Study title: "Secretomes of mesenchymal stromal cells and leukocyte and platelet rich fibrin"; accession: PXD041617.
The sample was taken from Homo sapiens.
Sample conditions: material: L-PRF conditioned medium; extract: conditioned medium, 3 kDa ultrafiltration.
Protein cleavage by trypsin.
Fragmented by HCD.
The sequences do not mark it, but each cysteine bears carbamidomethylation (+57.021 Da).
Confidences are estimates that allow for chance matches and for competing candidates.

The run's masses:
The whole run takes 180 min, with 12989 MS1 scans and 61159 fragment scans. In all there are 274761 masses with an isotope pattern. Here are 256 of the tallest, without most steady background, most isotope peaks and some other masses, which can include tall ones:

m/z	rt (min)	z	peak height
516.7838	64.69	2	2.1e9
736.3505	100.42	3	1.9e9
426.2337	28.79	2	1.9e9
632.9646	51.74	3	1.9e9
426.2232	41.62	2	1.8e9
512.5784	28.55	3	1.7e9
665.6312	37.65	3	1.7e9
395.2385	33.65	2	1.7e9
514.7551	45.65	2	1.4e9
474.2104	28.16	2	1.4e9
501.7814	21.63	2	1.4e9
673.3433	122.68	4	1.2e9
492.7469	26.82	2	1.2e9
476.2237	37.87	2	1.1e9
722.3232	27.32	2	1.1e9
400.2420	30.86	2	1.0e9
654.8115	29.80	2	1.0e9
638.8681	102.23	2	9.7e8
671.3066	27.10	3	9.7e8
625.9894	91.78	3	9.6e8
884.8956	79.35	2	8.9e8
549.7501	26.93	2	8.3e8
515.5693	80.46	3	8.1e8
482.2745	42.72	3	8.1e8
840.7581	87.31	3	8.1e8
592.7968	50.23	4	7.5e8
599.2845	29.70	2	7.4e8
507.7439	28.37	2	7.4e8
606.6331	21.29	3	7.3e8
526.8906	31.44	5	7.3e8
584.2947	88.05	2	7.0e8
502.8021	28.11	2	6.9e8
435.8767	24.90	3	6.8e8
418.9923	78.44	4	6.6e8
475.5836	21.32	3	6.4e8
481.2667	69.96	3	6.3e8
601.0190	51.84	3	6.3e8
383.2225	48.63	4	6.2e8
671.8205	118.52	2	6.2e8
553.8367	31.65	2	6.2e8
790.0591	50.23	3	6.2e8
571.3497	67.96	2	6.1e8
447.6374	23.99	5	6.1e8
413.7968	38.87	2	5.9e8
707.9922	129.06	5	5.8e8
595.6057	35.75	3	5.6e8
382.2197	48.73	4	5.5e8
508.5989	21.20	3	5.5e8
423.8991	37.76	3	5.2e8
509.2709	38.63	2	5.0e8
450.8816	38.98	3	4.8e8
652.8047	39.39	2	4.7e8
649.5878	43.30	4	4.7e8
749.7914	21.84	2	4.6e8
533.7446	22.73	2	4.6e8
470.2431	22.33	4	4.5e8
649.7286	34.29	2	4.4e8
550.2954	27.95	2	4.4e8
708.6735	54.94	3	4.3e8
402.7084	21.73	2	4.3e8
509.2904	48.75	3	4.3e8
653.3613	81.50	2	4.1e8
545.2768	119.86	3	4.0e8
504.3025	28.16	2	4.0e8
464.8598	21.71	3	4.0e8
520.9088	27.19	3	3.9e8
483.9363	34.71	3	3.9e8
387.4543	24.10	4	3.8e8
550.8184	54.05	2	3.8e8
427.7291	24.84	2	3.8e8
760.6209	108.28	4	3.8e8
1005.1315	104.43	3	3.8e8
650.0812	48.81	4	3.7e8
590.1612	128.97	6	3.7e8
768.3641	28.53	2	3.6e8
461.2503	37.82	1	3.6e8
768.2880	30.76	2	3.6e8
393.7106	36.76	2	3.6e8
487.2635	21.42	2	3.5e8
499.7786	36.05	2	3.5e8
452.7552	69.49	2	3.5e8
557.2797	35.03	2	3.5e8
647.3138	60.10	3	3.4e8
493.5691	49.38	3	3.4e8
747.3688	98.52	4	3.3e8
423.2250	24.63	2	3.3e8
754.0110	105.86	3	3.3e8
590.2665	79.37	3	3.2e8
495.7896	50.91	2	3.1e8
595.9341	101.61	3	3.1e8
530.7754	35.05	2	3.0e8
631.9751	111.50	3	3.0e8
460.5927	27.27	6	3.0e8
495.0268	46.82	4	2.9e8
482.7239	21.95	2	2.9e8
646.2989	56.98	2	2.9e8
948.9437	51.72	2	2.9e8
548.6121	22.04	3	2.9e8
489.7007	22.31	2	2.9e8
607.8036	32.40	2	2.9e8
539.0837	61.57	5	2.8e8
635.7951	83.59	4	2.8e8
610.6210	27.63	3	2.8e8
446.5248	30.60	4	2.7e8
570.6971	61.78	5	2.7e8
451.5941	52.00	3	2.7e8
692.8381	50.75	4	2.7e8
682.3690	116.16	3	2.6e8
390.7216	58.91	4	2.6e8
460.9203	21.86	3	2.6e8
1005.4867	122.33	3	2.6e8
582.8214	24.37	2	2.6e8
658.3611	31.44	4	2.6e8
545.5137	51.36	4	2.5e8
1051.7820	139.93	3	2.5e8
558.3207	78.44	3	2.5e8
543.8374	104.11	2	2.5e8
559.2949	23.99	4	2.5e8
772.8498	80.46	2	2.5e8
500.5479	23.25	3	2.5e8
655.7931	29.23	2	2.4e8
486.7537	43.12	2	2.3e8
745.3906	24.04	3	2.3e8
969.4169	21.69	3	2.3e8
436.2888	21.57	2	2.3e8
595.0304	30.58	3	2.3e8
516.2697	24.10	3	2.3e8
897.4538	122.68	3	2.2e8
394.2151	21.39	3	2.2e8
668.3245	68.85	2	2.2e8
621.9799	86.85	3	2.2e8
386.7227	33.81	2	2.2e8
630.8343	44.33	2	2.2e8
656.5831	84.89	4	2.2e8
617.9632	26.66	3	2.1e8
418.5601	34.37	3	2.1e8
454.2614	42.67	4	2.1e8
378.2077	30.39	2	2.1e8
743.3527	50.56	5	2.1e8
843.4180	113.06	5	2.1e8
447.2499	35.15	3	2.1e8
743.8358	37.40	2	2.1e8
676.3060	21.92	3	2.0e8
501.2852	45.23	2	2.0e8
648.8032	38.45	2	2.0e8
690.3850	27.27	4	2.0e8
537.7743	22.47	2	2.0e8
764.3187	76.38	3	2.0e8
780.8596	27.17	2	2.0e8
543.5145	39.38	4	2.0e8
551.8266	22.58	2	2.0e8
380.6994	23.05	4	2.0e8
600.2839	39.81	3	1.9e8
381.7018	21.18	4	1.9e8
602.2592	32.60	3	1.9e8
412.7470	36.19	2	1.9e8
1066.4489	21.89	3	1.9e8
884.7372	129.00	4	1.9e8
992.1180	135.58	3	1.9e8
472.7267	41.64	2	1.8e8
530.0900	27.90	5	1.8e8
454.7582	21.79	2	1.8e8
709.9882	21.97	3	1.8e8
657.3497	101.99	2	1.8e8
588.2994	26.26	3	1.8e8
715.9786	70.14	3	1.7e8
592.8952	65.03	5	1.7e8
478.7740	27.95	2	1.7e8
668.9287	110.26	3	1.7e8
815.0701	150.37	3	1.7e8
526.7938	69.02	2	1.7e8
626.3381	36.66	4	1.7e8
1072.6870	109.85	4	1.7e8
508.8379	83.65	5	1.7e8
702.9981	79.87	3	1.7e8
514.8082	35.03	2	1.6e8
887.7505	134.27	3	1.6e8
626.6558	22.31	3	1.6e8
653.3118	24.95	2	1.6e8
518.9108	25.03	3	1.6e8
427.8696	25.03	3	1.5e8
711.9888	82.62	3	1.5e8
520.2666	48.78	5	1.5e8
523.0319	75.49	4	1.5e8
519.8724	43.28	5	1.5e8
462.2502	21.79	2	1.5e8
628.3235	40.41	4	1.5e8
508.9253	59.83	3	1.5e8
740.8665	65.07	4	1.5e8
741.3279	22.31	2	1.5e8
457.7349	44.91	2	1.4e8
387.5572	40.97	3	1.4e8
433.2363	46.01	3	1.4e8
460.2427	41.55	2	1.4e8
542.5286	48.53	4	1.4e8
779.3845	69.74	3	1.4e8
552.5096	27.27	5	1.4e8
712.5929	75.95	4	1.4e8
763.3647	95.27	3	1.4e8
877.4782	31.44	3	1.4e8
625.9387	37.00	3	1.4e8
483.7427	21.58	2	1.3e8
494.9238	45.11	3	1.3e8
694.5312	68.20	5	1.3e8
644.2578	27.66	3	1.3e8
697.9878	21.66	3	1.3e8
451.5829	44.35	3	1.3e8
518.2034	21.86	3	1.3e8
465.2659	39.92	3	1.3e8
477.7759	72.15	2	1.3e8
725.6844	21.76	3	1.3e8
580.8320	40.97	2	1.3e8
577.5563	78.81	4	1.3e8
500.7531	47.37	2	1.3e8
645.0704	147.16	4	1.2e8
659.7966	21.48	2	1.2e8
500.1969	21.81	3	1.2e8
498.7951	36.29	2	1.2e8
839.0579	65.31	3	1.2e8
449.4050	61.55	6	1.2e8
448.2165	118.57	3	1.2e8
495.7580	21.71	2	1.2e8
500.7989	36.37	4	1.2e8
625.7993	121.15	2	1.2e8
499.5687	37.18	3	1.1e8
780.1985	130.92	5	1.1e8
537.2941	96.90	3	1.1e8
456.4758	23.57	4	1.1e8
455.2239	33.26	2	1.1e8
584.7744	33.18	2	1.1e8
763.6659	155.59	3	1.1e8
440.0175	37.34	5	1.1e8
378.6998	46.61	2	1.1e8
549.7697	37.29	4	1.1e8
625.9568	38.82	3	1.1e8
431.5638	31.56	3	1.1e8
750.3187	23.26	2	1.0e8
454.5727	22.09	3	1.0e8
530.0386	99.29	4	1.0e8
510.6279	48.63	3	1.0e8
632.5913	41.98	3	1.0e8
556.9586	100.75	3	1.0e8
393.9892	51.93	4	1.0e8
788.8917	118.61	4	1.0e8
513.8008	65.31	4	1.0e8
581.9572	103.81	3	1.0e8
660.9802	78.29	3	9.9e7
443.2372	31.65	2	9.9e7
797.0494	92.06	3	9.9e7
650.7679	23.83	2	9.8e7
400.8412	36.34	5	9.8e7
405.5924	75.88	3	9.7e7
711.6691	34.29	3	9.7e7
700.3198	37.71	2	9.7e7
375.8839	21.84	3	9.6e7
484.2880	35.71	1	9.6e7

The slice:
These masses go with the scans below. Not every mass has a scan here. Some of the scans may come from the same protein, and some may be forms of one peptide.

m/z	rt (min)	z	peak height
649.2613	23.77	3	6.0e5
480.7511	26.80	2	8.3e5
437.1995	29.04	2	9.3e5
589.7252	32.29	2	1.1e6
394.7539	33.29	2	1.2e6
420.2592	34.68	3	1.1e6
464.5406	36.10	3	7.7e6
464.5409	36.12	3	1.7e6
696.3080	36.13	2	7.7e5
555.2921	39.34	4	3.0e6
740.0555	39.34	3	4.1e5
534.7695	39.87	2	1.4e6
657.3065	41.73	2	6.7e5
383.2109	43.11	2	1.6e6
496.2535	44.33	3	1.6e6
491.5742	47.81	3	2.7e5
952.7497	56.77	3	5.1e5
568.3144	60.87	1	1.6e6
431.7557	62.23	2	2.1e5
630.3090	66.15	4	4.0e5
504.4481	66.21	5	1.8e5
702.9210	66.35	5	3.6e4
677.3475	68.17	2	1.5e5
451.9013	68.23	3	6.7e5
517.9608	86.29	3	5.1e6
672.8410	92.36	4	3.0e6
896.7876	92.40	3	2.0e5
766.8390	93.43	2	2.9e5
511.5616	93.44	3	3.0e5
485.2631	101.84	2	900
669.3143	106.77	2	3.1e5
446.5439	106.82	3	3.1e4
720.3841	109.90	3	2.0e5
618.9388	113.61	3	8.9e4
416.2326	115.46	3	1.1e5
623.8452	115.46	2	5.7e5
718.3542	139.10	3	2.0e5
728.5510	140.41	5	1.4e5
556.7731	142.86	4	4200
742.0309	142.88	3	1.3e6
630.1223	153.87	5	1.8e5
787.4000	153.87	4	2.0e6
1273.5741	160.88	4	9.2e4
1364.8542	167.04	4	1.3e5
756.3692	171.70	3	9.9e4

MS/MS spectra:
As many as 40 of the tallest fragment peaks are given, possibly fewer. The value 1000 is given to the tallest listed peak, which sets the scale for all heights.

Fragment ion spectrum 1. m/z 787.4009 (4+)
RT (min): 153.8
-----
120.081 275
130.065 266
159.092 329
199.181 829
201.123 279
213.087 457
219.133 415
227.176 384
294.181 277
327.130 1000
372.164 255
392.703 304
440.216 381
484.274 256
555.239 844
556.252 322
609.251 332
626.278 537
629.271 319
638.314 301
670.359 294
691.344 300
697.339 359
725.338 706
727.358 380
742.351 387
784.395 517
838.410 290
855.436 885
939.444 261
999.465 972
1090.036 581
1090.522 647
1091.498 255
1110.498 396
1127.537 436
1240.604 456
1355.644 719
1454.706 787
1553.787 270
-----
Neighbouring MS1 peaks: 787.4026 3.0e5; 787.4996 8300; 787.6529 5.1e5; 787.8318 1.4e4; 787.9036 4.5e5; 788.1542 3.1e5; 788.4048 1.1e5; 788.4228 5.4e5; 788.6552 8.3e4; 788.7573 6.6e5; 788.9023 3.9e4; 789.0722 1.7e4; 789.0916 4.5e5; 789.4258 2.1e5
Peaks accounted for:
120.081 → imm(F)
159.092 → imm(W)
199.181 → a2
213.087 → int(PD)
227.176 → b2
294.181 → y2
327.130 → int(PDN)
372.164 → int(AWN)
440.216 → int(IPDN)
484.274 → b5
555.239 → int(PDNLD)
626.278 → int(PDNLDA)
670.359 → b6
691.344 → y5
784.395 → b7
838.410 → b8-NH3
855.436 → b8
999.465 → y9
1090.036 → y20++
1110.498 → y10-NH3
1127.537 → y10
1240.604 → y11
1355.644 → y12
1454.706 → y13
1553.787 → y14
ID: LIADAWNAIPDNLDAVVDLQGGGHSYFFK [0.90]
From: 72 kDa type IV collagenase (MMP2, P08253)

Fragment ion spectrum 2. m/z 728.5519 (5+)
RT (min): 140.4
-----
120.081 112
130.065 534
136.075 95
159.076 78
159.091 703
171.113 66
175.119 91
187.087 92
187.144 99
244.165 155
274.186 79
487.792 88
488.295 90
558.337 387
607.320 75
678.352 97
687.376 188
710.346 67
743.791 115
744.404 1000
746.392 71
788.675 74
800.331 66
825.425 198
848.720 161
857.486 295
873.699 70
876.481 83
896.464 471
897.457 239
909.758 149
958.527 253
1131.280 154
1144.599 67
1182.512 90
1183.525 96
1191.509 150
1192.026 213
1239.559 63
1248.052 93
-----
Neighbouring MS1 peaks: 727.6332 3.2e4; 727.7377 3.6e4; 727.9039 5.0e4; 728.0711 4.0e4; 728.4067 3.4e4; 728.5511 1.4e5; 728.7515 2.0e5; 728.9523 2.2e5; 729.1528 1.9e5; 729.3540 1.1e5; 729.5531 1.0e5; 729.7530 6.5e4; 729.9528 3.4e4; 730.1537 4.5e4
Peaks accounted for:
120.081 → imm(F)
159.076 → int(GT)
159.091 → imm(W)
171.113 → int(GL)
175.119 → y1
274.186 → y2
558.337 → y5
607.320 → b6
678.352 → b7
687.376 → y6
744.404 → y7
825.425 → b8
857.486 → y8
896.464 → b9
958.527 → y9
1144.599 → y10
1182.512 → b24-H2O++
1191.509 → b24++
1248.052 → b25++
ID: DGLLAHAFAPGTGVGGDSHFDDDELWTLGEGQVVR [0.90]
From: 72 kDa type IV collagenase (MMP2, P08253)

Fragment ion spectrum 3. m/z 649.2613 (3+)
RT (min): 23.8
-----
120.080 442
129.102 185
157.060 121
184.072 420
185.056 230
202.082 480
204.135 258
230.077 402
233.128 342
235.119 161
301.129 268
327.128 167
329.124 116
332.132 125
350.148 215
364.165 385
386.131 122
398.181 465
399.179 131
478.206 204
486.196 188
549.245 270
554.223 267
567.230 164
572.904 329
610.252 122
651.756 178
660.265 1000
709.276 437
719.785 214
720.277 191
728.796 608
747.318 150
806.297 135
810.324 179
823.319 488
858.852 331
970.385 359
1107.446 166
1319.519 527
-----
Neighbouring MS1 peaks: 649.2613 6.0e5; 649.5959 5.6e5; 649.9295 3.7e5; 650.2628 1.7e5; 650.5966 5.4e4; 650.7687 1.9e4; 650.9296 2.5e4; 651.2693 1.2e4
Peaks accounted for:
120.080 → imm(F)
129.102 → y1-H2O
202.082 → a2
204.135 → y2
230.077 → b2
235.119 → int(HP)
301.129 → int(YH)
327.128 → b3
350.148 → int(HPD)
364.165 → y3
398.181 → int(PYH)
399.179 → int(HFN)
478.206 → y4
549.245 → y5
554.223 → y9++
572.904 → y14+++
610.252 → b10-H2O++
651.756 → y11-NH3++
660.265 → y11++
709.276 → y6
719.785 → y12-H2O++
720.277 → y12-NH3++
728.796 → y12++
747.318 → int(PYHPDH)
806.297 → y7-NH3
810.324 → y13++
823.319 → y7
858.852 → y14++
970.385 → y8
1107.446 → y9
1319.519 → y11
ID: NDPYHPDHFNCANCGK [0.99]
From: LIM and senescent cell antigen-like-containing domain protein 1 (LIMS1, P48059)

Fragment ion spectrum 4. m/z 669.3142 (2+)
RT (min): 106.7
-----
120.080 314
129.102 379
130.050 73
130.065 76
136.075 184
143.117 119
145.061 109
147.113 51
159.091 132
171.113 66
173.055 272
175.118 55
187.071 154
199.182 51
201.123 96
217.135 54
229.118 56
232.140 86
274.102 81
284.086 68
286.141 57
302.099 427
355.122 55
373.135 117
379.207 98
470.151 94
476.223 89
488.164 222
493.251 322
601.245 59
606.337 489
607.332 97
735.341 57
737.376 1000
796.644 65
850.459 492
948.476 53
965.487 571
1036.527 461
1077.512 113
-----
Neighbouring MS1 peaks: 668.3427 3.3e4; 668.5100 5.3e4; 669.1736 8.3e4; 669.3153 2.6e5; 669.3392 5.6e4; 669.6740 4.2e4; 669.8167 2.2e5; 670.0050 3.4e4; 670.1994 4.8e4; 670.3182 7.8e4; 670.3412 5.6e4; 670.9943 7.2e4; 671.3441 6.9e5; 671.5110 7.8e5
Peaks accounted for:
120.080 → imm(F)
145.061 → a2
173.055 → b2
175.118 → y1
187.071 → int(GE)
201.123 → int(DI-CO)
229.118 → int(DI)
232.140 → y2
274.102 → a3
284.086 → b3-H2O
302.099 → b3
355.122 → b4-H2O
373.135 → b4
379.207 → y3
470.151 → b5-H2O
476.223 → y4-NH3
488.164 → b5
493.251 → y4
601.245 → b6
606.337 → y5
737.376 → y6
850.459 → y7
965.487 → y8
1036.527 → y9
ID: DGEADIMINFGR [0.99]
From: 72 kDa type IV collagenase (MMP2, P08253)

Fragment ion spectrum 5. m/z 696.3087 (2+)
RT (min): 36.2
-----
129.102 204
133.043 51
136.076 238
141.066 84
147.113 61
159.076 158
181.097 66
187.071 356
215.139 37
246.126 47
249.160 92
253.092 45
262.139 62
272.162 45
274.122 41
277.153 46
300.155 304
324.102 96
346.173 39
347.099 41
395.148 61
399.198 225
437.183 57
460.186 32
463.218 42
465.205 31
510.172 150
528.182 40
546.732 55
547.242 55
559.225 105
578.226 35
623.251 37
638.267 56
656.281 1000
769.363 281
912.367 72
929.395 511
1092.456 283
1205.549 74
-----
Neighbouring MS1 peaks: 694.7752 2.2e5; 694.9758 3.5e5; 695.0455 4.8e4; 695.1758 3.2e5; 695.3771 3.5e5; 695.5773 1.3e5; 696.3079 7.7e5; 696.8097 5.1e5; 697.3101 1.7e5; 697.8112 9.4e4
Peaks accounted for:
129.102 → y1-H2O
133.043 → imm(C(cam))
136.076 → imm(Y)
147.113 → y1
159.076 → a2
187.071 → b2
246.126 → int(CL-CO)
249.160 → int(LY-CO)
253.092 → int(HD)
262.139 → y2
272.162 → a3
274.122 → int(CL)
277.153 → int(LY)
300.155 → b3
324.102 → int(YC)
395.148 → int(PCH)
399.198 → y3
437.183 → int(LYC)
463.218 → b4
465.205 → y7++
510.172 → int(PCHD)
546.732 → y8++
559.225 → y4
623.251 → b5
638.267 → y5-H2O
656.281 → y5
769.363 → y6
912.367 → y7-NH3
929.395 → y7
1092.456 → y8
1205.549 → y9
ID: GELYCLPCHDK [0.99]
From: LIM and senescent cell antigen-like-containing domain protein 1 (LIMS1, P48059) (or a close relative)

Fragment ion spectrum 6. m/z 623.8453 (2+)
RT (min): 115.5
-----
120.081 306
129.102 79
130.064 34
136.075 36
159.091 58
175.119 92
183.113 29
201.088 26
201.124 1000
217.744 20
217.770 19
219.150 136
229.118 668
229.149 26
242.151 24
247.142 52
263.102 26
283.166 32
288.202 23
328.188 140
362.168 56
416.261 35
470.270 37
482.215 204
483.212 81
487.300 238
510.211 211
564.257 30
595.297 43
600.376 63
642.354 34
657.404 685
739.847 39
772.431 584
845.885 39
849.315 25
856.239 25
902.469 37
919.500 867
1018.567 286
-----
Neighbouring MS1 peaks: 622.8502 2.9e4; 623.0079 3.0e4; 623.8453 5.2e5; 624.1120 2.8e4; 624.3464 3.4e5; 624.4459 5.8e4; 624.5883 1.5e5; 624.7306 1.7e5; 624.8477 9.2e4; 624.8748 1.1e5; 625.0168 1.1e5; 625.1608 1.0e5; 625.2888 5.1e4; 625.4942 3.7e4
Peaks accounted for:
120.081 → imm(F)
175.119 → y1
201.124 → a2
219.150 → int(VF-CO)
229.118 → b2
242.151 → int(QI)
247.142 → int(VF)
263.102 → int(FD)
288.202 → y2
328.188 → b3
362.168 → int(VFD)
416.261 → y3
470.270 → y4-NH3
487.300 → y4
657.404 → y6
772.431 → y7
902.469 → y8-NH3
919.500 → y8
1018.567 → y9
ID: DIVFDGIAQIR [0.99]
From: 72 kDa type IV collagenase (MMP2, P08253)

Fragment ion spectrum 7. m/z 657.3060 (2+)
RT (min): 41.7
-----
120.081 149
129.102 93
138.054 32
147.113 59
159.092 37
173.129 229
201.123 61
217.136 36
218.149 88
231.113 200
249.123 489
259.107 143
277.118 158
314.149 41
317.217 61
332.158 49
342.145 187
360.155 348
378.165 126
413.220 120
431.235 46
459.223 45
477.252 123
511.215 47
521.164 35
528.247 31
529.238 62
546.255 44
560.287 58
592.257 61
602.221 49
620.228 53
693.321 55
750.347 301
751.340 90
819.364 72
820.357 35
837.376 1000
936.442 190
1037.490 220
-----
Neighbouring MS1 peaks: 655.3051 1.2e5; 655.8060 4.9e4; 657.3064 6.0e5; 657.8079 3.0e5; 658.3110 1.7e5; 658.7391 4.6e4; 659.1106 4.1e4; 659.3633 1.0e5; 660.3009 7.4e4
Peaks accounted for:
120.081 → imm(F)
129.102 → y1-H2O
147.113 → y1
201.123 → y2-NH3
218.149 → y2
249.123 → a2
259.107 → b2-H2O
277.118 → b2
317.217 → y3
360.155 → b3-H2O
378.165 → b3
459.223 → b4-H2O
477.252 → y4
546.255 → b5-H2O
693.321 → y6
750.347 → y7
936.442 → y9
1037.490 → y10
ID: EFTVSGTDCVAK [0.99]
From: Alpha-2-HS-glycoprotein (AHSG, P02765)

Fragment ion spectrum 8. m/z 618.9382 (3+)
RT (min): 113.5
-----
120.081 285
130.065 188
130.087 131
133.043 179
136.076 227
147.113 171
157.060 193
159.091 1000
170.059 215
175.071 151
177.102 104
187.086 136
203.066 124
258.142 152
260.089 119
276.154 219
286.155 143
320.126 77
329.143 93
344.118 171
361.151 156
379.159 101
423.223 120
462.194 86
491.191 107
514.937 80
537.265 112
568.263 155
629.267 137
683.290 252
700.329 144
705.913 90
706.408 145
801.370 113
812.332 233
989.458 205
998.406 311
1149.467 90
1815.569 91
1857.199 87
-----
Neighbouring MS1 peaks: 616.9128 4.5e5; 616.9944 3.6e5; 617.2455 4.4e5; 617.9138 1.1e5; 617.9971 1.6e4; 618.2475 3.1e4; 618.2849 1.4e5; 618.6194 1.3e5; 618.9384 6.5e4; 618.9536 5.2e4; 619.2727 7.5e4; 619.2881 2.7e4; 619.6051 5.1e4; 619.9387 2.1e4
Peaks accounted for:
120.081 → imm(F)
130.065 → y2-NH3++
130.087 → y1-NH3
133.043 → imm(C(cam))
136.076 → imm(Y)
147.113 → y1
159.091 → imm(W)
175.071 → a2
203.066 → b2
258.142 → y2-H2O
260.089 → b3
276.154 → y2
361.151 → int(TYN-H2O)
379.159 → int(TYN)
423.223 → y3
537.265 → y4
683.290 → y5-NH3
700.329 → y5
801.370 → y6
989.458 → y8
1149.467 → y9
ID: SDGFLWCSTTYNFEK [0.99]
From: 72 kDa type IV collagenase (MMP2, P08253)

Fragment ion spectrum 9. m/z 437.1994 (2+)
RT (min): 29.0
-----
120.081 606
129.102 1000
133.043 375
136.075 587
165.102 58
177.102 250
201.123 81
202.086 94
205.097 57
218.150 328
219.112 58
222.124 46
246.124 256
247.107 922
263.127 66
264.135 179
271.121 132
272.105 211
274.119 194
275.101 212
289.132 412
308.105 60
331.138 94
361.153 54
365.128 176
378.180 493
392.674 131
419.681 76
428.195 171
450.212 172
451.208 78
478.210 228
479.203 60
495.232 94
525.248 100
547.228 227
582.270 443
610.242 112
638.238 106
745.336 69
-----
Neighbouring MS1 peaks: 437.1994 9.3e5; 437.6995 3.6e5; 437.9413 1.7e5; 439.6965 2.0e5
Peaks accounted for:
120.081 → imm(F)
133.043 → imm(C(cam))
136.075 → imm(Y)
177.102 → int(GF-CO)
201.123 → y2-NH3
205.097 → int(GF)
218.150 → y2
263.127 → y4++
264.135 → a2
274.119 → b2-H2O
275.101 → b2-NH3
289.132 → int(CK)
308.105 → int(FC)
331.138 → b3-H2O
361.153 → y3-NH3
365.128 → int(GFC)
378.180 → y3
392.674 → b6++
428.195 → prec-H2O++
478.210 → b4-H2O
525.248 → y4
582.270 → y5
638.238 → b5-H2O
745.336 → y6
ID: QYGFCKA [0.99]
From: Alpha-2-HS-glycoprotein (AHSG, P02765)

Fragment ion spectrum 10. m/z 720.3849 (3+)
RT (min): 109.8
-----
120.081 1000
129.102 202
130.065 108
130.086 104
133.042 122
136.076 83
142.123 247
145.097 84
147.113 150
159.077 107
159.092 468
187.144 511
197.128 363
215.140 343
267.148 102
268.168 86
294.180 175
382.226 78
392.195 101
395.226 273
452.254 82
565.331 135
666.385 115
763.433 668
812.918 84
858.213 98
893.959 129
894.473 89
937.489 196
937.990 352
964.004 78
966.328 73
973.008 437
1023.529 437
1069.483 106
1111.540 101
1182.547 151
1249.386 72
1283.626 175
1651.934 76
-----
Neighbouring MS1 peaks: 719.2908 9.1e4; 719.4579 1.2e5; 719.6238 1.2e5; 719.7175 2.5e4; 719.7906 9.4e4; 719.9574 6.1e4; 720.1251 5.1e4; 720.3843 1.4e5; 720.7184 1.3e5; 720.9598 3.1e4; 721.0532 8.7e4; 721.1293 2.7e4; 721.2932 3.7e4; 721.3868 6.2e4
Peaks accounted for:
120.081 → imm(F)
129.102 → y1-H2O
130.086 → y1-NH3
136.076 → imm(Y)
147.113 → y1
159.077 → int(AS)
187.144 → a2
197.128 → b2-H2O
215.140 → b2
268.168 → b3-H2O
294.180 → y2
382.226 → y7++
395.226 → y3
565.331 → y5
666.385 → y6
763.433 → y7
893.959 → y15++
937.489 → y16++
937.990 → y16++ iso1
964.004 → y17-H2O++
973.008 → y17++
1023.529 → y18++
1283.626 → b11
ID: ITASYEDRVTFLPTGITFK [0.99]
From: Junctional adhesion molecule A (F11R, Q9Y624)

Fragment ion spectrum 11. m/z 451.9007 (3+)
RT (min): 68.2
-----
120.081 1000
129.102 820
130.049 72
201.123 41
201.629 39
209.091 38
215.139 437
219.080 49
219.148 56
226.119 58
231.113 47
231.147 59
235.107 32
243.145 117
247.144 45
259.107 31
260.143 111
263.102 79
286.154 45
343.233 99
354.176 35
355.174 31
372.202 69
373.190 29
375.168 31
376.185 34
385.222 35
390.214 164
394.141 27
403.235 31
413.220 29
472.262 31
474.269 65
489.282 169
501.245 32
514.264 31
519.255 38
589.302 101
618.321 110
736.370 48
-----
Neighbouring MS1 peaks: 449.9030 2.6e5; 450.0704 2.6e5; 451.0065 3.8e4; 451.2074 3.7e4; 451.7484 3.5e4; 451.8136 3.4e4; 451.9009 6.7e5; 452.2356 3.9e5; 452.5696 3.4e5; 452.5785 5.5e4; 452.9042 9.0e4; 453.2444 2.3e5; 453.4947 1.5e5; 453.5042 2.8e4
Peaks accounted for:
120.081 → imm(F)
215.139 → y2
219.148 → int(FV-CO)
226.119 → b2-NH3
235.107 → int(FD-CO)
243.145 → b2
247.144 → int(FV)
260.143 → int(MK)
263.102 → int(FD)
343.233 → y3
372.202 → b3-H2O
373.190 → b3-NH3
375.168 → int(DMK)
376.185 → int(FVE)
390.214 → b3
394.141 → int(FDM)
474.269 → y4
489.282 → b4
589.302 → y5
618.321 → b5
736.370 → y6
ID: NKFVEFDMKPV [0.99]
From: LIM and senescent cell antigen-like-containing domain protein 1 (LIMS1, P48059) (or a close relative)

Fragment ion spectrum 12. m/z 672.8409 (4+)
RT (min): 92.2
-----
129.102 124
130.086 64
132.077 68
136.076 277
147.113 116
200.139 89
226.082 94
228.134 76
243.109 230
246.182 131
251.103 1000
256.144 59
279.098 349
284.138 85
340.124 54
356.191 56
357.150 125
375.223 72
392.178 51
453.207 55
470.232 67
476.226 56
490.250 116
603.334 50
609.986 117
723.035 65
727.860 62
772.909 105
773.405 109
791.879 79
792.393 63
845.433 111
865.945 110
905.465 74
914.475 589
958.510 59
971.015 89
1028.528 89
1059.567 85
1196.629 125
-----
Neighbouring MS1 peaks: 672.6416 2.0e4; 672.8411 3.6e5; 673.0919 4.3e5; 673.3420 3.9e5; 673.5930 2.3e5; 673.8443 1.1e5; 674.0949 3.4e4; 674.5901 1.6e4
Peaks accounted for:
129.102 → y1-H2O
130.086 → y1-NH3
136.076 → imm(Y)
147.113 → y1
200.139 → int(IN-CO)
228.134 → int(IN)
243.109 → int(NQ)
246.182 → y2
251.103 → a2
256.144 → int(PW-CO)
279.098 → b2
284.138 → int(PW)
356.191 → int(INQ)
357.150 → int(NQN)
375.223 → y3
392.178 → b3
470.232 → int(INQN)
490.250 → y4
603.334 → y5
609.986 → y15+++
772.909 → y13++
773.405 → y13++ iso1
845.433 → y7
865.945 → y14++
905.465 → y15-H2O++
914.475 → y15++
958.510 → y8
971.015 → y16++
1059.567 → y9
1196.629 → y10
ID: DYINQNLPWGYKHTLNQIDEVK [0.99]
From: Alpha-2-HS-glycoprotein (AHSG, P02765)

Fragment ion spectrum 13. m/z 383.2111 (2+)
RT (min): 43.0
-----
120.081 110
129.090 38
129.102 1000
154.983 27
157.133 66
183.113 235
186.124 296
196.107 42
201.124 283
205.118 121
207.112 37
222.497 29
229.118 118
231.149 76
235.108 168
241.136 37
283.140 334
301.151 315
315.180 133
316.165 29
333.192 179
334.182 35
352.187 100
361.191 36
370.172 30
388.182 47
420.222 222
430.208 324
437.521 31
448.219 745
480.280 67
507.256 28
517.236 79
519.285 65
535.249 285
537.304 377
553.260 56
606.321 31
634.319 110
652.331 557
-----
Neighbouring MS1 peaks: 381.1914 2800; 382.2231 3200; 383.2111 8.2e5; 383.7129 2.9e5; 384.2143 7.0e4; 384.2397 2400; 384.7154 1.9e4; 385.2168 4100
Peaks accounted for:
120.081 → imm(F)
201.124 → a2
205.118 → y2
229.118 → b2
301.151 → int(DGK)
333.192 → int(GKF)
352.187 → y3
420.222 → int(GKFS)
448.219 → int(DGKF)
480.280 → y4
537.304 → y5
634.319 → y6-H2O
652.331 → y6
ID: LDGKFSV [0.99]
From: Alpha-2-HS-glycoprotein (AHSG, P02765)

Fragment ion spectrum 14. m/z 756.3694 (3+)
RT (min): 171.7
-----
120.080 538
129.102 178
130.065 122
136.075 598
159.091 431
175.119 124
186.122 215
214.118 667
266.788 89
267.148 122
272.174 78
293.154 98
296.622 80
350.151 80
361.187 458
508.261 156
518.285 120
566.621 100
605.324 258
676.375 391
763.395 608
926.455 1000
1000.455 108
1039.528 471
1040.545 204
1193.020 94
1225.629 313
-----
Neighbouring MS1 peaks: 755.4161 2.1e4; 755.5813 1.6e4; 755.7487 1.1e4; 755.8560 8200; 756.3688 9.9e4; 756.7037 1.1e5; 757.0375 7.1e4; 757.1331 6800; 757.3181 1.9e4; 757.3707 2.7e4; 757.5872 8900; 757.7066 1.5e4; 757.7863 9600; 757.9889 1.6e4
Peaks accounted for:
120.080 → imm(F)
136.075 → imm(Y)
159.091 → imm(W)
175.119 → y1
186.122 → a2
214.118 → b2
350.151 → int(YW)
361.187 → b3
508.261 → b4
518.285 → y4
605.324 → y5
676.375 → y6
763.395 → y7
926.455 → y8
1039.528 → y9
1225.629 → y10
ID: (carb)-AVFFAGNEYWIYSASTLER [0.85]; else another sequence or form [0.15]
From: 72 kDa type IV collagenase (MMP2, P08253)

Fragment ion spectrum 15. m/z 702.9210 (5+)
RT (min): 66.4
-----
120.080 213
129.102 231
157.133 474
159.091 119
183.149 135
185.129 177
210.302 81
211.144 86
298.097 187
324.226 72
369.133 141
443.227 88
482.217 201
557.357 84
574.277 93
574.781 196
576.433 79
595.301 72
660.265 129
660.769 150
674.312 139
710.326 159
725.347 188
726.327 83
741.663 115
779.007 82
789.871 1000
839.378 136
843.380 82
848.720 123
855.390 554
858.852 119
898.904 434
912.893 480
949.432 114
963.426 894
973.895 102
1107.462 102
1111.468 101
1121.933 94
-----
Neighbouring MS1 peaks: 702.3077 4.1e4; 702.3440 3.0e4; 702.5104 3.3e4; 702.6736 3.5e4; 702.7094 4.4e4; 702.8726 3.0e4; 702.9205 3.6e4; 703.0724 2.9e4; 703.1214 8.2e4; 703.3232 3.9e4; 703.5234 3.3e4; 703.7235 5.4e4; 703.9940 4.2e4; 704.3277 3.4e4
Peaks accounted for:
120.080 → imm(F)
129.102 → y1-H2O
298.097 → b2
324.226 → int(PLI)
369.133 → b3
482.217 → b4
595.301 → b5
660.265 → y11++
660.769 → y11++ iso1
710.326 → b6
848.720 → y21+++
858.852 → y14++
ID: CHAIIDEQPLIFKNDPYHPDHFNCANCGK [0.90]
From: LIM and senescent cell antigen-like-containing domain protein 1 (LIMS1, P48059)

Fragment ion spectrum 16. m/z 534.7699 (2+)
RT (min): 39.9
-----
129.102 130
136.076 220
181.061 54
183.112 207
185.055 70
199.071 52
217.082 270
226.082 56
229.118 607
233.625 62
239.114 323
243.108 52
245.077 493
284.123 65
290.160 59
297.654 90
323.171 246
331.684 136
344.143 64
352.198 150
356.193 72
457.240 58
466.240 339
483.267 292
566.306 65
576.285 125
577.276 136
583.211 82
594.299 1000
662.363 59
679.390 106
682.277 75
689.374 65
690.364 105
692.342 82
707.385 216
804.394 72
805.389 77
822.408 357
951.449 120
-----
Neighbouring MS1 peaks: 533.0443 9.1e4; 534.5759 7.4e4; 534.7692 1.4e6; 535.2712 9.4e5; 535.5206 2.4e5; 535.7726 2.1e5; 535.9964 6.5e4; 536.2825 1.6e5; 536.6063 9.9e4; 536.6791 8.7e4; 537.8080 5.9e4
Peaks accounted for:
217.082 → int(DE-CO)
229.118 → y2-H2O
233.625 → b4++
239.114 → b2
243.108 → int(NQ)
245.077 → int(DE)
297.654 → b5++
344.143 → y3-H2O
352.198 → b3
356.193 → int(LNQ)
457.240 → int(TLNQ)
466.240 → b4
566.306 → a5
576.285 → b5-H2O
577.276 → b5-NH3
594.299 → b5
679.390 → a6
689.374 → b6-H2O
690.364 → b6-NH3
707.385 → b6
804.394 → b7-H2O
805.389 → b7-NH3
822.408 → b7
951.449 → b8
ID: HTLNQIDEV [0.99]
From: Alpha-2-HS-glycoprotein (AHSG, P02765)

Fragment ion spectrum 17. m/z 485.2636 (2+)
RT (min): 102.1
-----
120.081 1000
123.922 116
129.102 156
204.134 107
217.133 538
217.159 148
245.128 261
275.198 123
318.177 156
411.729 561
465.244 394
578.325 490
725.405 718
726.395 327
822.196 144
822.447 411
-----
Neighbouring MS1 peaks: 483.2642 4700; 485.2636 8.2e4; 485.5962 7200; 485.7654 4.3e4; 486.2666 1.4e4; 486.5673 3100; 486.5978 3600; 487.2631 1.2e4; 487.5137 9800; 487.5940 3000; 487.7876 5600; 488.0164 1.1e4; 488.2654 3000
Peaks accounted for:
120.081 → imm(F)
129.102 → y1-H2O
204.134 → y2
217.133 → a2
245.128 → b2
318.177 → y3
411.729 → y7++
465.244 → y4
578.325 → y5
725.405 → y6
822.447 → y7
ID: FPFLFNGK [0.99]
From: 72 kDa type IV collagenase (MMP2, P08253) (or a close relative)

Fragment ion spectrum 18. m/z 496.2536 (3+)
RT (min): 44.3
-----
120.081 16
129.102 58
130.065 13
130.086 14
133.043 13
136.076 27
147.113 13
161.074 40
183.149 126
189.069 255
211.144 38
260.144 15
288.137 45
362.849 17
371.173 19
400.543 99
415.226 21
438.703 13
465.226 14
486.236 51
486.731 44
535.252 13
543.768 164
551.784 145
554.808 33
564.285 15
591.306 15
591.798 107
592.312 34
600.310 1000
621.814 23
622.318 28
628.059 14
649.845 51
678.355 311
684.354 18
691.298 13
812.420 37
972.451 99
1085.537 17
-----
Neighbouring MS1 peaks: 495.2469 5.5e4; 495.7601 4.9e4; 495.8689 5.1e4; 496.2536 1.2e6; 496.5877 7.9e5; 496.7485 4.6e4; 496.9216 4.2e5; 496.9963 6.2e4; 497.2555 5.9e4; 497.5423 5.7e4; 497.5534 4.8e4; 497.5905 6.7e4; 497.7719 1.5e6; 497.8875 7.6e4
Peaks accounted for:
133.043 → imm(C(cam))
161.074 → a2
189.069 → b2
211.144 → y2-H2O
260.144 → a3
288.137 → b3
371.173 → int(PIC)
400.543 → y10+++
415.226 → y7++
486.731 → y8-NH3++
551.784 → y9++
591.798 → y10-NH3++
600.310 → y10++
649.845 → y11++
678.355 → y12++
684.354 → y5-NH3
812.420 → y7-NH3
972.451 → y8-NH3
1085.537 → y9-NH3
ID: MGVPICGACRRPI [0.90]
From: LIM and senescent cell antigen-like-containing domain protein 1 (LIMS1, P48059) (or a close relative)

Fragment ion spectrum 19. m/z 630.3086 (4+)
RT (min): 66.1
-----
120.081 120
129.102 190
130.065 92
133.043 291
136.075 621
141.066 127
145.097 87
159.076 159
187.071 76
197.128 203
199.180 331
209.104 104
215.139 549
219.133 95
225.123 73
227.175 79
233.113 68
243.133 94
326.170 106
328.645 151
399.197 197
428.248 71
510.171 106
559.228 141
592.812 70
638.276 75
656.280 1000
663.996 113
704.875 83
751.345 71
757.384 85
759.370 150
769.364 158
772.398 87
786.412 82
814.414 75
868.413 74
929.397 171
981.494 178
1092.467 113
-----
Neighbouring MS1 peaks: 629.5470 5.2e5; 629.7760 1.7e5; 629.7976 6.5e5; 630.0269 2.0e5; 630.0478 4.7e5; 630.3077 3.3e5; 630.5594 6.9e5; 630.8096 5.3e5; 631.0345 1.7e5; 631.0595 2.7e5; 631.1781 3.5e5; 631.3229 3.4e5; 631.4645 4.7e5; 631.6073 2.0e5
Against scan 5, the neutral mass is about 1126.60 Da heavier. Shared peaks include scan 5's y3, y4, y5, y6, y7 and y8.
Peaks accounted for:
129.102 → y1-H2O
133.043 → imm(C(cam))
136.075 → imm(Y)
159.076 → int(AD-CO)
187.071 → int(AD)
215.139 → a2
225.123 → b2-H2O
243.133 → b2
326.170 → b3-H2O
328.645 → y5++
399.197 → y3
428.248 → int(ELKG)
559.228 → y4
592.812 → b11++
638.276 → y5-H2O
656.280 → y5
704.875 → b13-H2O++
751.345 → y6-H2O
757.384 → b7
759.370 → y19+++
769.364 → y6
786.412 → b14-H2O++
868.413 → b8-H2O
929.397 → y7
981.494 → b9-H2O
1092.467 → y8
ID: ELTADARELKGELYCLPCHDK [0.90]
From: LIM and senescent cell antigen-like-containing domain protein 1 (LIMS1, P48059)

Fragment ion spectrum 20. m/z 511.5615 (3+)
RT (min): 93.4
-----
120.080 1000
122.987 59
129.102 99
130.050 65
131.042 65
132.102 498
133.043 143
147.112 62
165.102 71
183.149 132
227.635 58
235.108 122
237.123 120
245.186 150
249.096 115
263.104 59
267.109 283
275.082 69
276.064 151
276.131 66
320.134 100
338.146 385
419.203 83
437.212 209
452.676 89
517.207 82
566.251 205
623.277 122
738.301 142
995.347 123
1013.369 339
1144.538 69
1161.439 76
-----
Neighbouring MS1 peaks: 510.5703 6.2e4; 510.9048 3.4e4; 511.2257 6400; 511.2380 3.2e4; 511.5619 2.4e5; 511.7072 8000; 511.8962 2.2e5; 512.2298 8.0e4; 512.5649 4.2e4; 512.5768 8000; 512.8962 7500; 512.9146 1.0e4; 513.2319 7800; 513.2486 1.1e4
Peaks accounted for:
120.080 → imm(F)
132.102 → y1
133.043 → imm(C(cam))
235.108 → int(DF-CO)
245.186 → y2
249.096 → b2-H2O
263.104 → int(DF)
267.109 → b2
276.064 → int(DC)
276.131 → int(FQ)
320.134 → b3-H2O
338.146 → b3
419.203 → b4-H2O
437.212 → b4
566.251 → b5
623.277 → b6
738.301 → b7
995.347 → b9-H2O
1013.369 → b9
ID: EHAVEGDCDFQLL [0.99]
From: Alpha-2-HS-glycoprotein (AHSG, P02765)

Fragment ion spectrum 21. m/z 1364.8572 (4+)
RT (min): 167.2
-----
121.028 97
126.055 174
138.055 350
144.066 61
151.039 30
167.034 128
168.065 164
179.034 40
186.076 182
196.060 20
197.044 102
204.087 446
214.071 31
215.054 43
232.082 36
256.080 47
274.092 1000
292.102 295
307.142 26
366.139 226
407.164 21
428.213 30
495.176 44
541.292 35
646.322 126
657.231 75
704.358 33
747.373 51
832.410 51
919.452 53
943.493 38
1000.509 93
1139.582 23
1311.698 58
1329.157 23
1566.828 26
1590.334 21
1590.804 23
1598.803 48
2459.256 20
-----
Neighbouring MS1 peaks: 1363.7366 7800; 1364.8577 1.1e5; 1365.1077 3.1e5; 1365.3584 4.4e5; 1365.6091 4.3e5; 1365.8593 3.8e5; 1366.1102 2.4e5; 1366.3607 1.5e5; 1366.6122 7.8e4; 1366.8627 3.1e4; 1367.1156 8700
Peaks accounted for:
138.055 → ox HexNAc fragment
144.066 → ox HexNAc fragment
168.065 → ox HexNAc-2H2O
186.076 → ox HexNAc-H2O
204.087 → ox HexNAc
274.092 → ox NeuAc-H2O
292.102 → ox NeuAc
307.142 → y2
366.139 → ox HexHexNAc
428.213 → b4
541.292 → b5
646.322 → y5
657.231 → ox HexHexNAcNeuAc
704.358 → b6
747.373 → y6
832.410 → b8
919.452 → b9
943.493 → y8
1000.509 → y9
1139.582 → y22++
1311.698 → y12
1566.828 → y15
1598.803 → Y0++
ID: GIQELYGASPDIDLGTGPTPTLGPVTPEICK + O-linked sugar of composition HexNAc3Hex3NeuAc4 (+2259.778 Da) (site open) [0.90]
From: 72 kDa type IV collagenase (MMP2, P08253)

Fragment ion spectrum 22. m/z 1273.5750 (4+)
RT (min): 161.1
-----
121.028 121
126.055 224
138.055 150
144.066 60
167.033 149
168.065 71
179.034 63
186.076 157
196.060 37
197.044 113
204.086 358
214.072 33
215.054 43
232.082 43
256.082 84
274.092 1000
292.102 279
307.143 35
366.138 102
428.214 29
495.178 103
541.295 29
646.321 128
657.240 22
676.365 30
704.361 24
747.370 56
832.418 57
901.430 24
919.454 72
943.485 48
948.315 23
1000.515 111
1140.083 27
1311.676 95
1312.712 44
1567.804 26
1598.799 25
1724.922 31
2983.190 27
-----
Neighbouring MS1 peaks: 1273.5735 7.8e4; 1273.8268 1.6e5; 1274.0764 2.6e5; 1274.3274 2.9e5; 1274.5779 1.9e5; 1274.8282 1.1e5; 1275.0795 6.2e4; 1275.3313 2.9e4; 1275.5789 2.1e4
Peaks accounted for:
138.055 → ox HexNAc fragment
144.066 → ox HexNAc fragment
168.065 → ox HexNAc-2H2O
186.076 → ox HexNAc-H2O
204.086 → ox HexNAc
274.092 → ox NeuAc-H2O
292.102 → ox NeuAc
307.143 → y2
366.138 → ox HexHexNAc
428.214 → b4
541.295 → b5
646.321 → y5
657.240 → ox HexHexNAcNeuAc
676.365 → a6
704.361 → b6
747.370 → y6
832.418 → b8
901.430 → b9-H2O
919.454 → b9
943.485 → y8
1000.515 → y9
1311.676 → y12
1598.799 → Y0++
ID: GIQELYGASPDIDLGTGPTPTLGPVTPEICK and O-linked sugar of composition HexNAc2Hex2NeuAc4 (+1894.646 Da), position not fixed by the fragments [0.90]
From: 72 kDa type IV collagenase (MMP2, P08253)

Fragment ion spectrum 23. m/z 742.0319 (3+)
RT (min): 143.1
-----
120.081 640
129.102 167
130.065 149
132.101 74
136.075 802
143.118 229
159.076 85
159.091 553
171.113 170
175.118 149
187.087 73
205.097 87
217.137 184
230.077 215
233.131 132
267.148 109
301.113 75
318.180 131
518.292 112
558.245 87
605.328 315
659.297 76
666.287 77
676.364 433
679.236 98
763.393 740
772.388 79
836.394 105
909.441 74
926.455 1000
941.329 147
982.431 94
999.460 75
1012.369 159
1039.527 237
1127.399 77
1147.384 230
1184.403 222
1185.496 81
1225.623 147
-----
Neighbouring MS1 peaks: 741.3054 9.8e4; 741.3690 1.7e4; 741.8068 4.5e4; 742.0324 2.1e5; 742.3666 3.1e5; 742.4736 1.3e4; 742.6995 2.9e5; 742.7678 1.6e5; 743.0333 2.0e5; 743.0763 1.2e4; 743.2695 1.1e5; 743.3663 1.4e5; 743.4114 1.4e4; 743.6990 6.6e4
Against scan 14, the neutral mass is about 43.01 Da lighter. Shared peaks include that scan's y1, y4, y5, y6, y7, y8, y9 and y10. Moved by the same mass: scan 14's b3 to 318.180.
Peaks accounted for:
120.081 → imm(F)
136.075 → imm(Y)
143.118 → a2
159.076 → int(SA)
159.091 → imm(W)
171.113 → b2
175.118 → y1
301.113 → int(GNE)
318.180 → b3
518.292 → y4
605.328 → y5
676.364 → y6
763.393 → y7
836.394 → b8
909.441 → y8-NH3
926.455 → y8
982.431 → b9-NH3
999.460 → b9
1039.527 → y9
1225.623 → y10
ID: AVFFAGNEYWIYSASTLER [0.99]
From: 72 kDa type IV collagenase (MMP2, P08253)

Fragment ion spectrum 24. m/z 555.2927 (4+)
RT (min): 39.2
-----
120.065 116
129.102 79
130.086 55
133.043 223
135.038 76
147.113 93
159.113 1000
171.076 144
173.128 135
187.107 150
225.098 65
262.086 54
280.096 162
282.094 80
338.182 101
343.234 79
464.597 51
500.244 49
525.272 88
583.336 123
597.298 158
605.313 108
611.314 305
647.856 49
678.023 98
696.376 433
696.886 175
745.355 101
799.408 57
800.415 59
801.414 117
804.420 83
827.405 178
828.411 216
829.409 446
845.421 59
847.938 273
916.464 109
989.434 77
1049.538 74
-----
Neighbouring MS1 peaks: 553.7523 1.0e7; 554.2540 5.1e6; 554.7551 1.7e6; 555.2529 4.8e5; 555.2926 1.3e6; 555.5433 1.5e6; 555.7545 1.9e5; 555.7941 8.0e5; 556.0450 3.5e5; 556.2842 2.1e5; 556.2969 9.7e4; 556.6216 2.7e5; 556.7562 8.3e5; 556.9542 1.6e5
Peaks accounted for:
129.102 → y1-H2O
130.086 → y1-NH3
147.113 → y1
159.113 → a2
187.107 → b2
225.098 → int(HS)
338.182 → int(TVH)
343.234 → y3
464.597 → y12+++
583.336 → y10++
611.314 → b6
647.856 → y11++
678.023 → y18+++
696.376 → y12++
804.420 → y14++
847.938 → y15++
916.464 → y16++
ID: SVTVHSSEPEVRIPENNPVK [0.90]
From: Junctional adhesion molecule A (F11R, Q9Y624)

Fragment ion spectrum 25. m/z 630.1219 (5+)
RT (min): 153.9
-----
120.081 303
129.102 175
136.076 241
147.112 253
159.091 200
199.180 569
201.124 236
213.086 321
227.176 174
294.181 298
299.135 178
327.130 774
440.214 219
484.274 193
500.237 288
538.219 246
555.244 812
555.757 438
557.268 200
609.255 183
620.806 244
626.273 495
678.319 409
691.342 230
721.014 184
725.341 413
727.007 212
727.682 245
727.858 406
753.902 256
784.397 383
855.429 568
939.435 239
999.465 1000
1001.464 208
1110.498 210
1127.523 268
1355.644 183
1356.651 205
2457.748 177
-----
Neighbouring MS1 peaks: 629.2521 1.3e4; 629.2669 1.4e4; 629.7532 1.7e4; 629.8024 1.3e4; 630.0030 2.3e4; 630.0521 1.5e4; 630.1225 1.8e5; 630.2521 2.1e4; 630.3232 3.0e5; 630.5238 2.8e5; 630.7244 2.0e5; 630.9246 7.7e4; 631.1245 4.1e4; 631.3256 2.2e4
Same neutral mass as scan 1, in a different charge state and at about the same time. Recurring here: that scan's b5, b7, b8, y2, y5, y9, y10 and y12.
Peaks accounted for:
120.081 → imm(F)
129.102 → y1-H2O
136.076 → imm(Y)
147.112 → y1
159.091 → imm(W)
199.180 → a2
213.086 → int(PD)
227.176 → b2
294.181 → y2
327.130 → int(PDN)
440.214 → int(IPDN)
484.274 → b5
500.237 → y9++
555.757 → y10-NH3++
620.806 → y11++
626.273 → int(PDNLDA)
678.319 → y12++
691.342 → y5
727.007 → y20+++
727.858 → y13++
784.397 → b7
855.429 → b8
999.465 → y9
1110.498 → y10-NH3
1127.523 → y10
1355.644 → y12
1356.651 → y12 iso1
ID: LIADAWNAIPDNLDAVVDLQGGGHSYFFK [0.90]
From: 72 kDa type IV collagenase (MMP2, P08253)

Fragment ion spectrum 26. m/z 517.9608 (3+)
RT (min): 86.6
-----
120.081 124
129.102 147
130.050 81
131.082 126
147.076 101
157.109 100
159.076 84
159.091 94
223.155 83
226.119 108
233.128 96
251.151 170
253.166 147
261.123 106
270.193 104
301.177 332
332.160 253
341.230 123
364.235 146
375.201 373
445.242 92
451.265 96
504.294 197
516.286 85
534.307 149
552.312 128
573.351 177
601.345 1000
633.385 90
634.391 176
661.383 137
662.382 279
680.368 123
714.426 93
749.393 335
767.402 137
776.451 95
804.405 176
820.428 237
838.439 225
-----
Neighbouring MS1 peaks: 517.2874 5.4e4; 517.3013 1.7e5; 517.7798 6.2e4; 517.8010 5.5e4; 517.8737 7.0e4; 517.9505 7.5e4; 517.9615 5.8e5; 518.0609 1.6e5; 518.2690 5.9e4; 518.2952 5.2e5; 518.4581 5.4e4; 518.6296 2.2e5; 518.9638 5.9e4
Peaks accounted for: none made
ID: no confident match

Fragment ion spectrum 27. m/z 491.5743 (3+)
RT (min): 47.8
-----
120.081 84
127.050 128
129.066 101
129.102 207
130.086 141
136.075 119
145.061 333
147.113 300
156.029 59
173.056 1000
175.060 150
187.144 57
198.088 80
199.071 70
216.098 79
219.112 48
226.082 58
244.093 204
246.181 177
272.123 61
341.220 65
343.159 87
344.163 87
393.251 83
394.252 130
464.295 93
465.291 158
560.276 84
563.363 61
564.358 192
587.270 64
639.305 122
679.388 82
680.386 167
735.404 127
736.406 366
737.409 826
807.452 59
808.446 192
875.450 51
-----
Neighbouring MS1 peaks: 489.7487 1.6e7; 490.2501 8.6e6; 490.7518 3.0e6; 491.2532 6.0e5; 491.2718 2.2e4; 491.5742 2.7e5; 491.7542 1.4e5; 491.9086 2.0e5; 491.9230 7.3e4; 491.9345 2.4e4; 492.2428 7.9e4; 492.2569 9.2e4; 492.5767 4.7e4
Peaks accounted for:
129.102 → y1-H2O
130.086 → y1-NH3
147.113 → y1
560.276 → y9++
587.270 → y5-NH3
639.305 → b5
ID: (pyro)-EEIERMVQEAEK [0.40]; else another sequence or form [0.60]
From: Heat shock 70 kDa protein 1A (HSPA1A, P0DMV8), if the peptide is right

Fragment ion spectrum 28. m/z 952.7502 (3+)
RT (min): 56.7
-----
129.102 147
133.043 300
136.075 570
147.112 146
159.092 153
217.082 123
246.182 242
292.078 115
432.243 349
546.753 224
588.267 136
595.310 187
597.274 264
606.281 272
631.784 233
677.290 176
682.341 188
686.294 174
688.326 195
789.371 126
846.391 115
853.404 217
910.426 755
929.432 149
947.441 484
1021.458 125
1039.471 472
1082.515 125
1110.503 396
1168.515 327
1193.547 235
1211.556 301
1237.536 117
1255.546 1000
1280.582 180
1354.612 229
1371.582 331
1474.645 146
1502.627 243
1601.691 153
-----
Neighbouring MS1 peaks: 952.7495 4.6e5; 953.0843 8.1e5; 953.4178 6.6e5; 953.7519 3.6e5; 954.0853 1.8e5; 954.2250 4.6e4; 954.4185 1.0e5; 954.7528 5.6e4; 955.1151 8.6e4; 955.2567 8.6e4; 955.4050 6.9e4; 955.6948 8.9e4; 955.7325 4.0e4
Peaks accounted for:
129.102 → y1-H2O
133.043 → imm(C(cam))
136.075 → imm(Y)
147.112 → y1
217.082 → int(DT)
246.182 → y2
292.078 → int(CM)
432.243 → y4
546.753 → b10-H2O++
595.310 → y5
597.274 → b11-H2O++
606.281 → b11++
677.290 → b12-H2O++
682.341 → y6
686.294 → b12++
688.326 → b6
789.371 → b7
846.391 → b8
853.404 → y8
910.426 → y9
929.432 → b9-H2O
947.441 → b9
1021.458 → y10-H2O
1039.471 → y10
1082.515 → a10
1110.503 → b10
1168.515 → y11
1193.547 → b11-H2O
1211.556 → b11
1237.536 → y12-H2O
1255.546 → y12
1354.612 → y13
1371.582 → b12
1502.627 → b13
1601.691 → b14
ID: SVTREDTGTYTCMVSEEGGNSYGEVK [0.99]
From: Junctional adhesion molecule A (F11R, Q9Y624)

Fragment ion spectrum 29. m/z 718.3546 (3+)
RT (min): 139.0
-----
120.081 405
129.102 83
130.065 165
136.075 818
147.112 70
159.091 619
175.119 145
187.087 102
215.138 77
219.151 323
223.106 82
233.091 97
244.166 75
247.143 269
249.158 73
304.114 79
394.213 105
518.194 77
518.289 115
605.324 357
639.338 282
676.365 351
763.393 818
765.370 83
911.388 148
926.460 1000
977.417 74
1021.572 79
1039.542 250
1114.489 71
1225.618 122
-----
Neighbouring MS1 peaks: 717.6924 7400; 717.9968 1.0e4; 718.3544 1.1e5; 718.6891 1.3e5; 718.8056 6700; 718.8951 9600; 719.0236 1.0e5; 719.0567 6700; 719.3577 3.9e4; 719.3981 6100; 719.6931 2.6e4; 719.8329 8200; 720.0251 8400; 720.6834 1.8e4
Relative to scan 23, this peptide measures about 71.03 Da lighter. Recurring here: that scan's y1, y4, y5, y6, y7, y8, y9 and y10. Moved by the same mass: scan 23's b3 to 247.143 (b2 here).
Peaks accounted for:
120.081 → imm(F)
136.075 → imm(Y)
159.091 → imm(W)
175.119 → y1
215.138 → int(TL)
219.151 → a2
247.143 → b2
394.213 → b3
518.289 → y4
605.324 → y5
676.365 → y6
763.393 → y7
911.388 → b8-NH3
926.460 → y8
1039.542 → y9
1114.489 → b9
1225.618 → y10
ID: VFFAGNEYWIYSASTLER [0.90]
From: 72 kDa type IV collagenase (MMP2, P08253)

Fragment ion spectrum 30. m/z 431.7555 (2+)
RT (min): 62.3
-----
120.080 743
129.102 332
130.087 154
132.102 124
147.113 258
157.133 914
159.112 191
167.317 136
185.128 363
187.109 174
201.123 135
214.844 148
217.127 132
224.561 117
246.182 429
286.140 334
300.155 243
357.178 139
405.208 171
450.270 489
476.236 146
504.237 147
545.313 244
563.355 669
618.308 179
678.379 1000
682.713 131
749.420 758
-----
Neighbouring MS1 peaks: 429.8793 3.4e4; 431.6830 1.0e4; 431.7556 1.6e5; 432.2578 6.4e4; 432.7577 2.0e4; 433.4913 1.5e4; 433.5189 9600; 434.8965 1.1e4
Peaks accounted for:
120.080 → imm(F)
129.102 → y1-H2O
130.087 → y1-NH3
147.113 → y1
157.133 → a2
185.128 → b2
217.127 → y4-NH3++
246.182 → y2
286.140 → int(DIG)
300.155 → b3
357.178 → int(ADIG)
450.270 → y4
563.355 → y5
678.379 → y6
749.420 → y7
ID: LADIGFVK [0.85]; else LADLGFVK [0.10]
From: LIM and senescent cell antigen-like-containing domain protein 1 (LIMS1, P48059) (or a close relative)

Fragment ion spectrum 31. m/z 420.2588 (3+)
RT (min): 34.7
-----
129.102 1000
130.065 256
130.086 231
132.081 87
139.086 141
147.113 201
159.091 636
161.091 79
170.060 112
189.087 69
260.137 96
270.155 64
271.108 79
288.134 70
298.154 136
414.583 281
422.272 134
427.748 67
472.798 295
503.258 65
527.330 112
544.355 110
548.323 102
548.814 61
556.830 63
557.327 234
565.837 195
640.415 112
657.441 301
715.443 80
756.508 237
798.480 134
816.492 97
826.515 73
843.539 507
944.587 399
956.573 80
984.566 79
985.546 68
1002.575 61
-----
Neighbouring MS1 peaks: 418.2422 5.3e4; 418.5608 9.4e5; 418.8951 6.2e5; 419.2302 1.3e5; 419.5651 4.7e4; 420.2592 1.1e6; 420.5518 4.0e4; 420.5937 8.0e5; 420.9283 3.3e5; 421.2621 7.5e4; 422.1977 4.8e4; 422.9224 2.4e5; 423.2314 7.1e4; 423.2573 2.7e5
Peaks accounted for:
129.102 → y1-H2O
130.086 → y1-NH3
147.113 → y1
159.091 → imm(W)
161.091 → int(TS-CO)
189.087 → int(TS)
260.137 → int(WT-CO)
288.134 → int(WT)
298.154 → b2-NH3
414.583 → prec-NH3+++
422.272 → y7++
427.748 → b7-NH3++
472.798 → y8++
503.258 → b4
527.330 → y4-NH3
544.355 → y4
548.323 → b9-NH3++
556.830 → b9++
557.327 → y9-NH3++
565.837 → y9++
640.415 → y5-NH3
657.441 → y5
756.508 → y6
826.515 → y7-NH3
843.539 → y7
944.587 → y8
ID: KWTSVIRLQK [0.99]
From: Platelet-activating factor acetylhydrolase IB subunit beta (PAFAH1B1, P43034)

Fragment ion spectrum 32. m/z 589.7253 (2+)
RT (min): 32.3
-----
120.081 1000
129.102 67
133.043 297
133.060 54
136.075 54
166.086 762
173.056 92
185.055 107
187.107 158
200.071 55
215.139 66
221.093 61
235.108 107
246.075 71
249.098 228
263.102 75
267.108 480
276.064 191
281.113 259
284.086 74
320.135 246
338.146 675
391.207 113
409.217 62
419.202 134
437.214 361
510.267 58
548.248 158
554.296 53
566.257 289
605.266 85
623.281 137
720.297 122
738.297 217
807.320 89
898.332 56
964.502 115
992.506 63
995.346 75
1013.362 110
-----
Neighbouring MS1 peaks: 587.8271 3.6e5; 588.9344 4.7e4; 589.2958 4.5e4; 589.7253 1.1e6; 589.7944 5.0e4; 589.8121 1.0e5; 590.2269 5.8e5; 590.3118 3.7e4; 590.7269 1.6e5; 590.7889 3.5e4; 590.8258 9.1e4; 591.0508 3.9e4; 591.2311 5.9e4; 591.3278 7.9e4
Against scan 20, this peptide measures about 354.23 Da lighter. The peaks in common include scan 20's b2, b3, b4, b5, b6 and b9.
Peaks accounted for:
120.081 → imm(F)
133.043 → imm(C(cam))
166.086 → y1
173.056 → int(GD)
249.098 → b2-H2O
263.102 → y2-H2O
267.108 → b2
276.064 → int(DC)
281.113 → y2
320.135 → b3-H2O
338.146 → b3
409.217 → a4
419.202 → b4-H2O
437.214 → b4
548.248 → b5-H2O
566.257 → b5
605.266 → b6-H2O
623.281 → b6
720.297 → b7-H2O
898.332 → b8
995.346 → b9-H2O
1013.362 → b9
ID: EHAVEGDCDF [0.99]
From: Alpha-2-HS-glycoprotein (AHSG, P02765)

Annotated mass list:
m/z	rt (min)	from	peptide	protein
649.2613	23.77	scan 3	NDPYHPDHFNCANCGK	LIMS1
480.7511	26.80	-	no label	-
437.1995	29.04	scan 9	QYGFCKA	AHSG
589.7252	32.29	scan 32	EHAVEGDCDF	AHSG
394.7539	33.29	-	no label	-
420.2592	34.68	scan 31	KWTSVIRLQK	PAFAH1B1
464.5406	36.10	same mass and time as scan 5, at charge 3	GELYCLPCHDK	LIMS1 (or a close relative)
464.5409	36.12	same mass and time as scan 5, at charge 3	GELYCLPCHDK	LIMS1 (or a close relative)
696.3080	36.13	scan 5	GELYCLPCHDK	LIMS1 (or a close relative)
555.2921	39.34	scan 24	SVTVHSSEPEVRIPENNPVK	F11R
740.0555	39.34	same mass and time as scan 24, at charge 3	SVTVHSSEPEVRIPENNPVK	F11R
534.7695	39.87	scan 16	HTLNQIDEV	AHSG
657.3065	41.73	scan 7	EFTVSGTDCVAK	AHSG
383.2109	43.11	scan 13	LDGKFSV	AHSG
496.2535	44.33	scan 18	MGVPICGACRRPI	LIMS1 (or a close relative)
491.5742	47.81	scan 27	(pyro)-EEIERMVQEAEK (only a guess)	HSPA1A, if the peptide is right
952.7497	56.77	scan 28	SVTREDTGTYTCMVSEEGGNSYGEVK	F11R
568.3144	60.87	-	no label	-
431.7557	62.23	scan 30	LADIGFVK	LIMS1 (or a close relative)
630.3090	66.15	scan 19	ELTADARELKGELYCLPCHDK	LIMS1
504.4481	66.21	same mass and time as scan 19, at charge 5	ELTADARELKGELYCLPCHDK	LIMS1
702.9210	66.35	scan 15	CHAIIDEQPLIFKNDPYHPDHFNCANCGK	LIMS1
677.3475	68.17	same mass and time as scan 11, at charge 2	NKFVEFDMKPV	LIMS1 (or a close relative)
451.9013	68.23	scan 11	NKFVEFDMKPV	LIMS1 (or a close relative)
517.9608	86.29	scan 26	no label	-
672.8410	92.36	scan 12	DYINQNLPWGYKHTLNQIDEVK	AHSG
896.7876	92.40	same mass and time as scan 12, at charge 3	DYINQNLPWGYKHTLNQIDEVK	AHSG
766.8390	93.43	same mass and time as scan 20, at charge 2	EHAVEGDCDFQLL	AHSG
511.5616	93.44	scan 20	EHAVEGDCDFQLL	AHSG
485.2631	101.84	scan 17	FPFLFNGK	MMP2 (or a close relative)
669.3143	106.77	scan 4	DGEADIMINFGR	MMP2
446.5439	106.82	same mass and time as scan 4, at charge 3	DGEADIMINFGR	MMP2
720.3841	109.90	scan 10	ITASYEDRVTFLPTGITFK	F11R
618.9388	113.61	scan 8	SDGFLWCSTTYNFEK	MMP2
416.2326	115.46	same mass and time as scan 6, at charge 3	DIVFDGIAQIR	MMP2
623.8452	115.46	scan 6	DIVFDGIAQIR	MMP2
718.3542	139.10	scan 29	VFFAGNEYWIYSASTLER	MMP2
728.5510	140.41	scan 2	DGLLAHAFAPGTGVGGDSHFDDDELWTLGEGQVVR	MMP2
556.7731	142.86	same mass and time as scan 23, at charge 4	AVFFAGNEYWIYSASTLER	MMP2
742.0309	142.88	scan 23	AVFFAGNEYWIYSASTLER	MMP2
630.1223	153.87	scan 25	LIADAWNAIPDNLDAVVDLQGGGHSYFFK	MMP2
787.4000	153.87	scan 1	LIADAWNAIPDNLDAVVDLQGGGHSYFFK	MMP2
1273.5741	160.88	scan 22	GIQELYGASPDIDLGTGPTPTLGPVTPEICK plus O-linked sugar of composition HexNAc2Hex2NeuAc4 (+1894.646 Da), site not determined	MMP2
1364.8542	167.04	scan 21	GIQELYGASPDIDLGTGPTPTLGPVTPEICK, carrying O-linked sugar of composition HexNAc3Hex3NeuAc4 (+2259.778 Da) at an undetermined site	MMP2
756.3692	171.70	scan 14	(carb)-AVFFAGNEYWIYSASTLER	MMP2

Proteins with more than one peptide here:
- Scans 1, 2, 4, 6, 8, 14, 17, 21, 22, 23, 25 and 29: 9 peptides of 72 kDa type IV collagenase (MMP2, P08253). These scans cover residues 164-175, 188-222, 235-242, 253-267, 440-470, 472-482, 532-550 and 605-633 of its 660 residues. 1 of the peptides could also come from a close relative.
- Scans 3, 5, 11, 15, 18, 19 and 30: 7 peptides of LIM and senescent cell antigen-like-containing domain protein 1 (LIMS1, P48059). These scans cover residues 104-111, 138-200 and 289-299 of its 325 residues. 4 of the peptides could also come from a close relative.
- Scans 7, 9, 12, 13, 16, 20 and 32: 7 peptides of Alpha-2-HS-glycoprotein (AHSG, P02765). These scans cover residues 46-67, 107-119, 121-127, 200-211 and 226-232 of its 367 residues.
- Scans 10, 24 and 28: 3 peptides of Junctional adhesion molecule A (F11R, Q9Y624). These scans cover residues 28-47 and 79-123 of its 299 residues.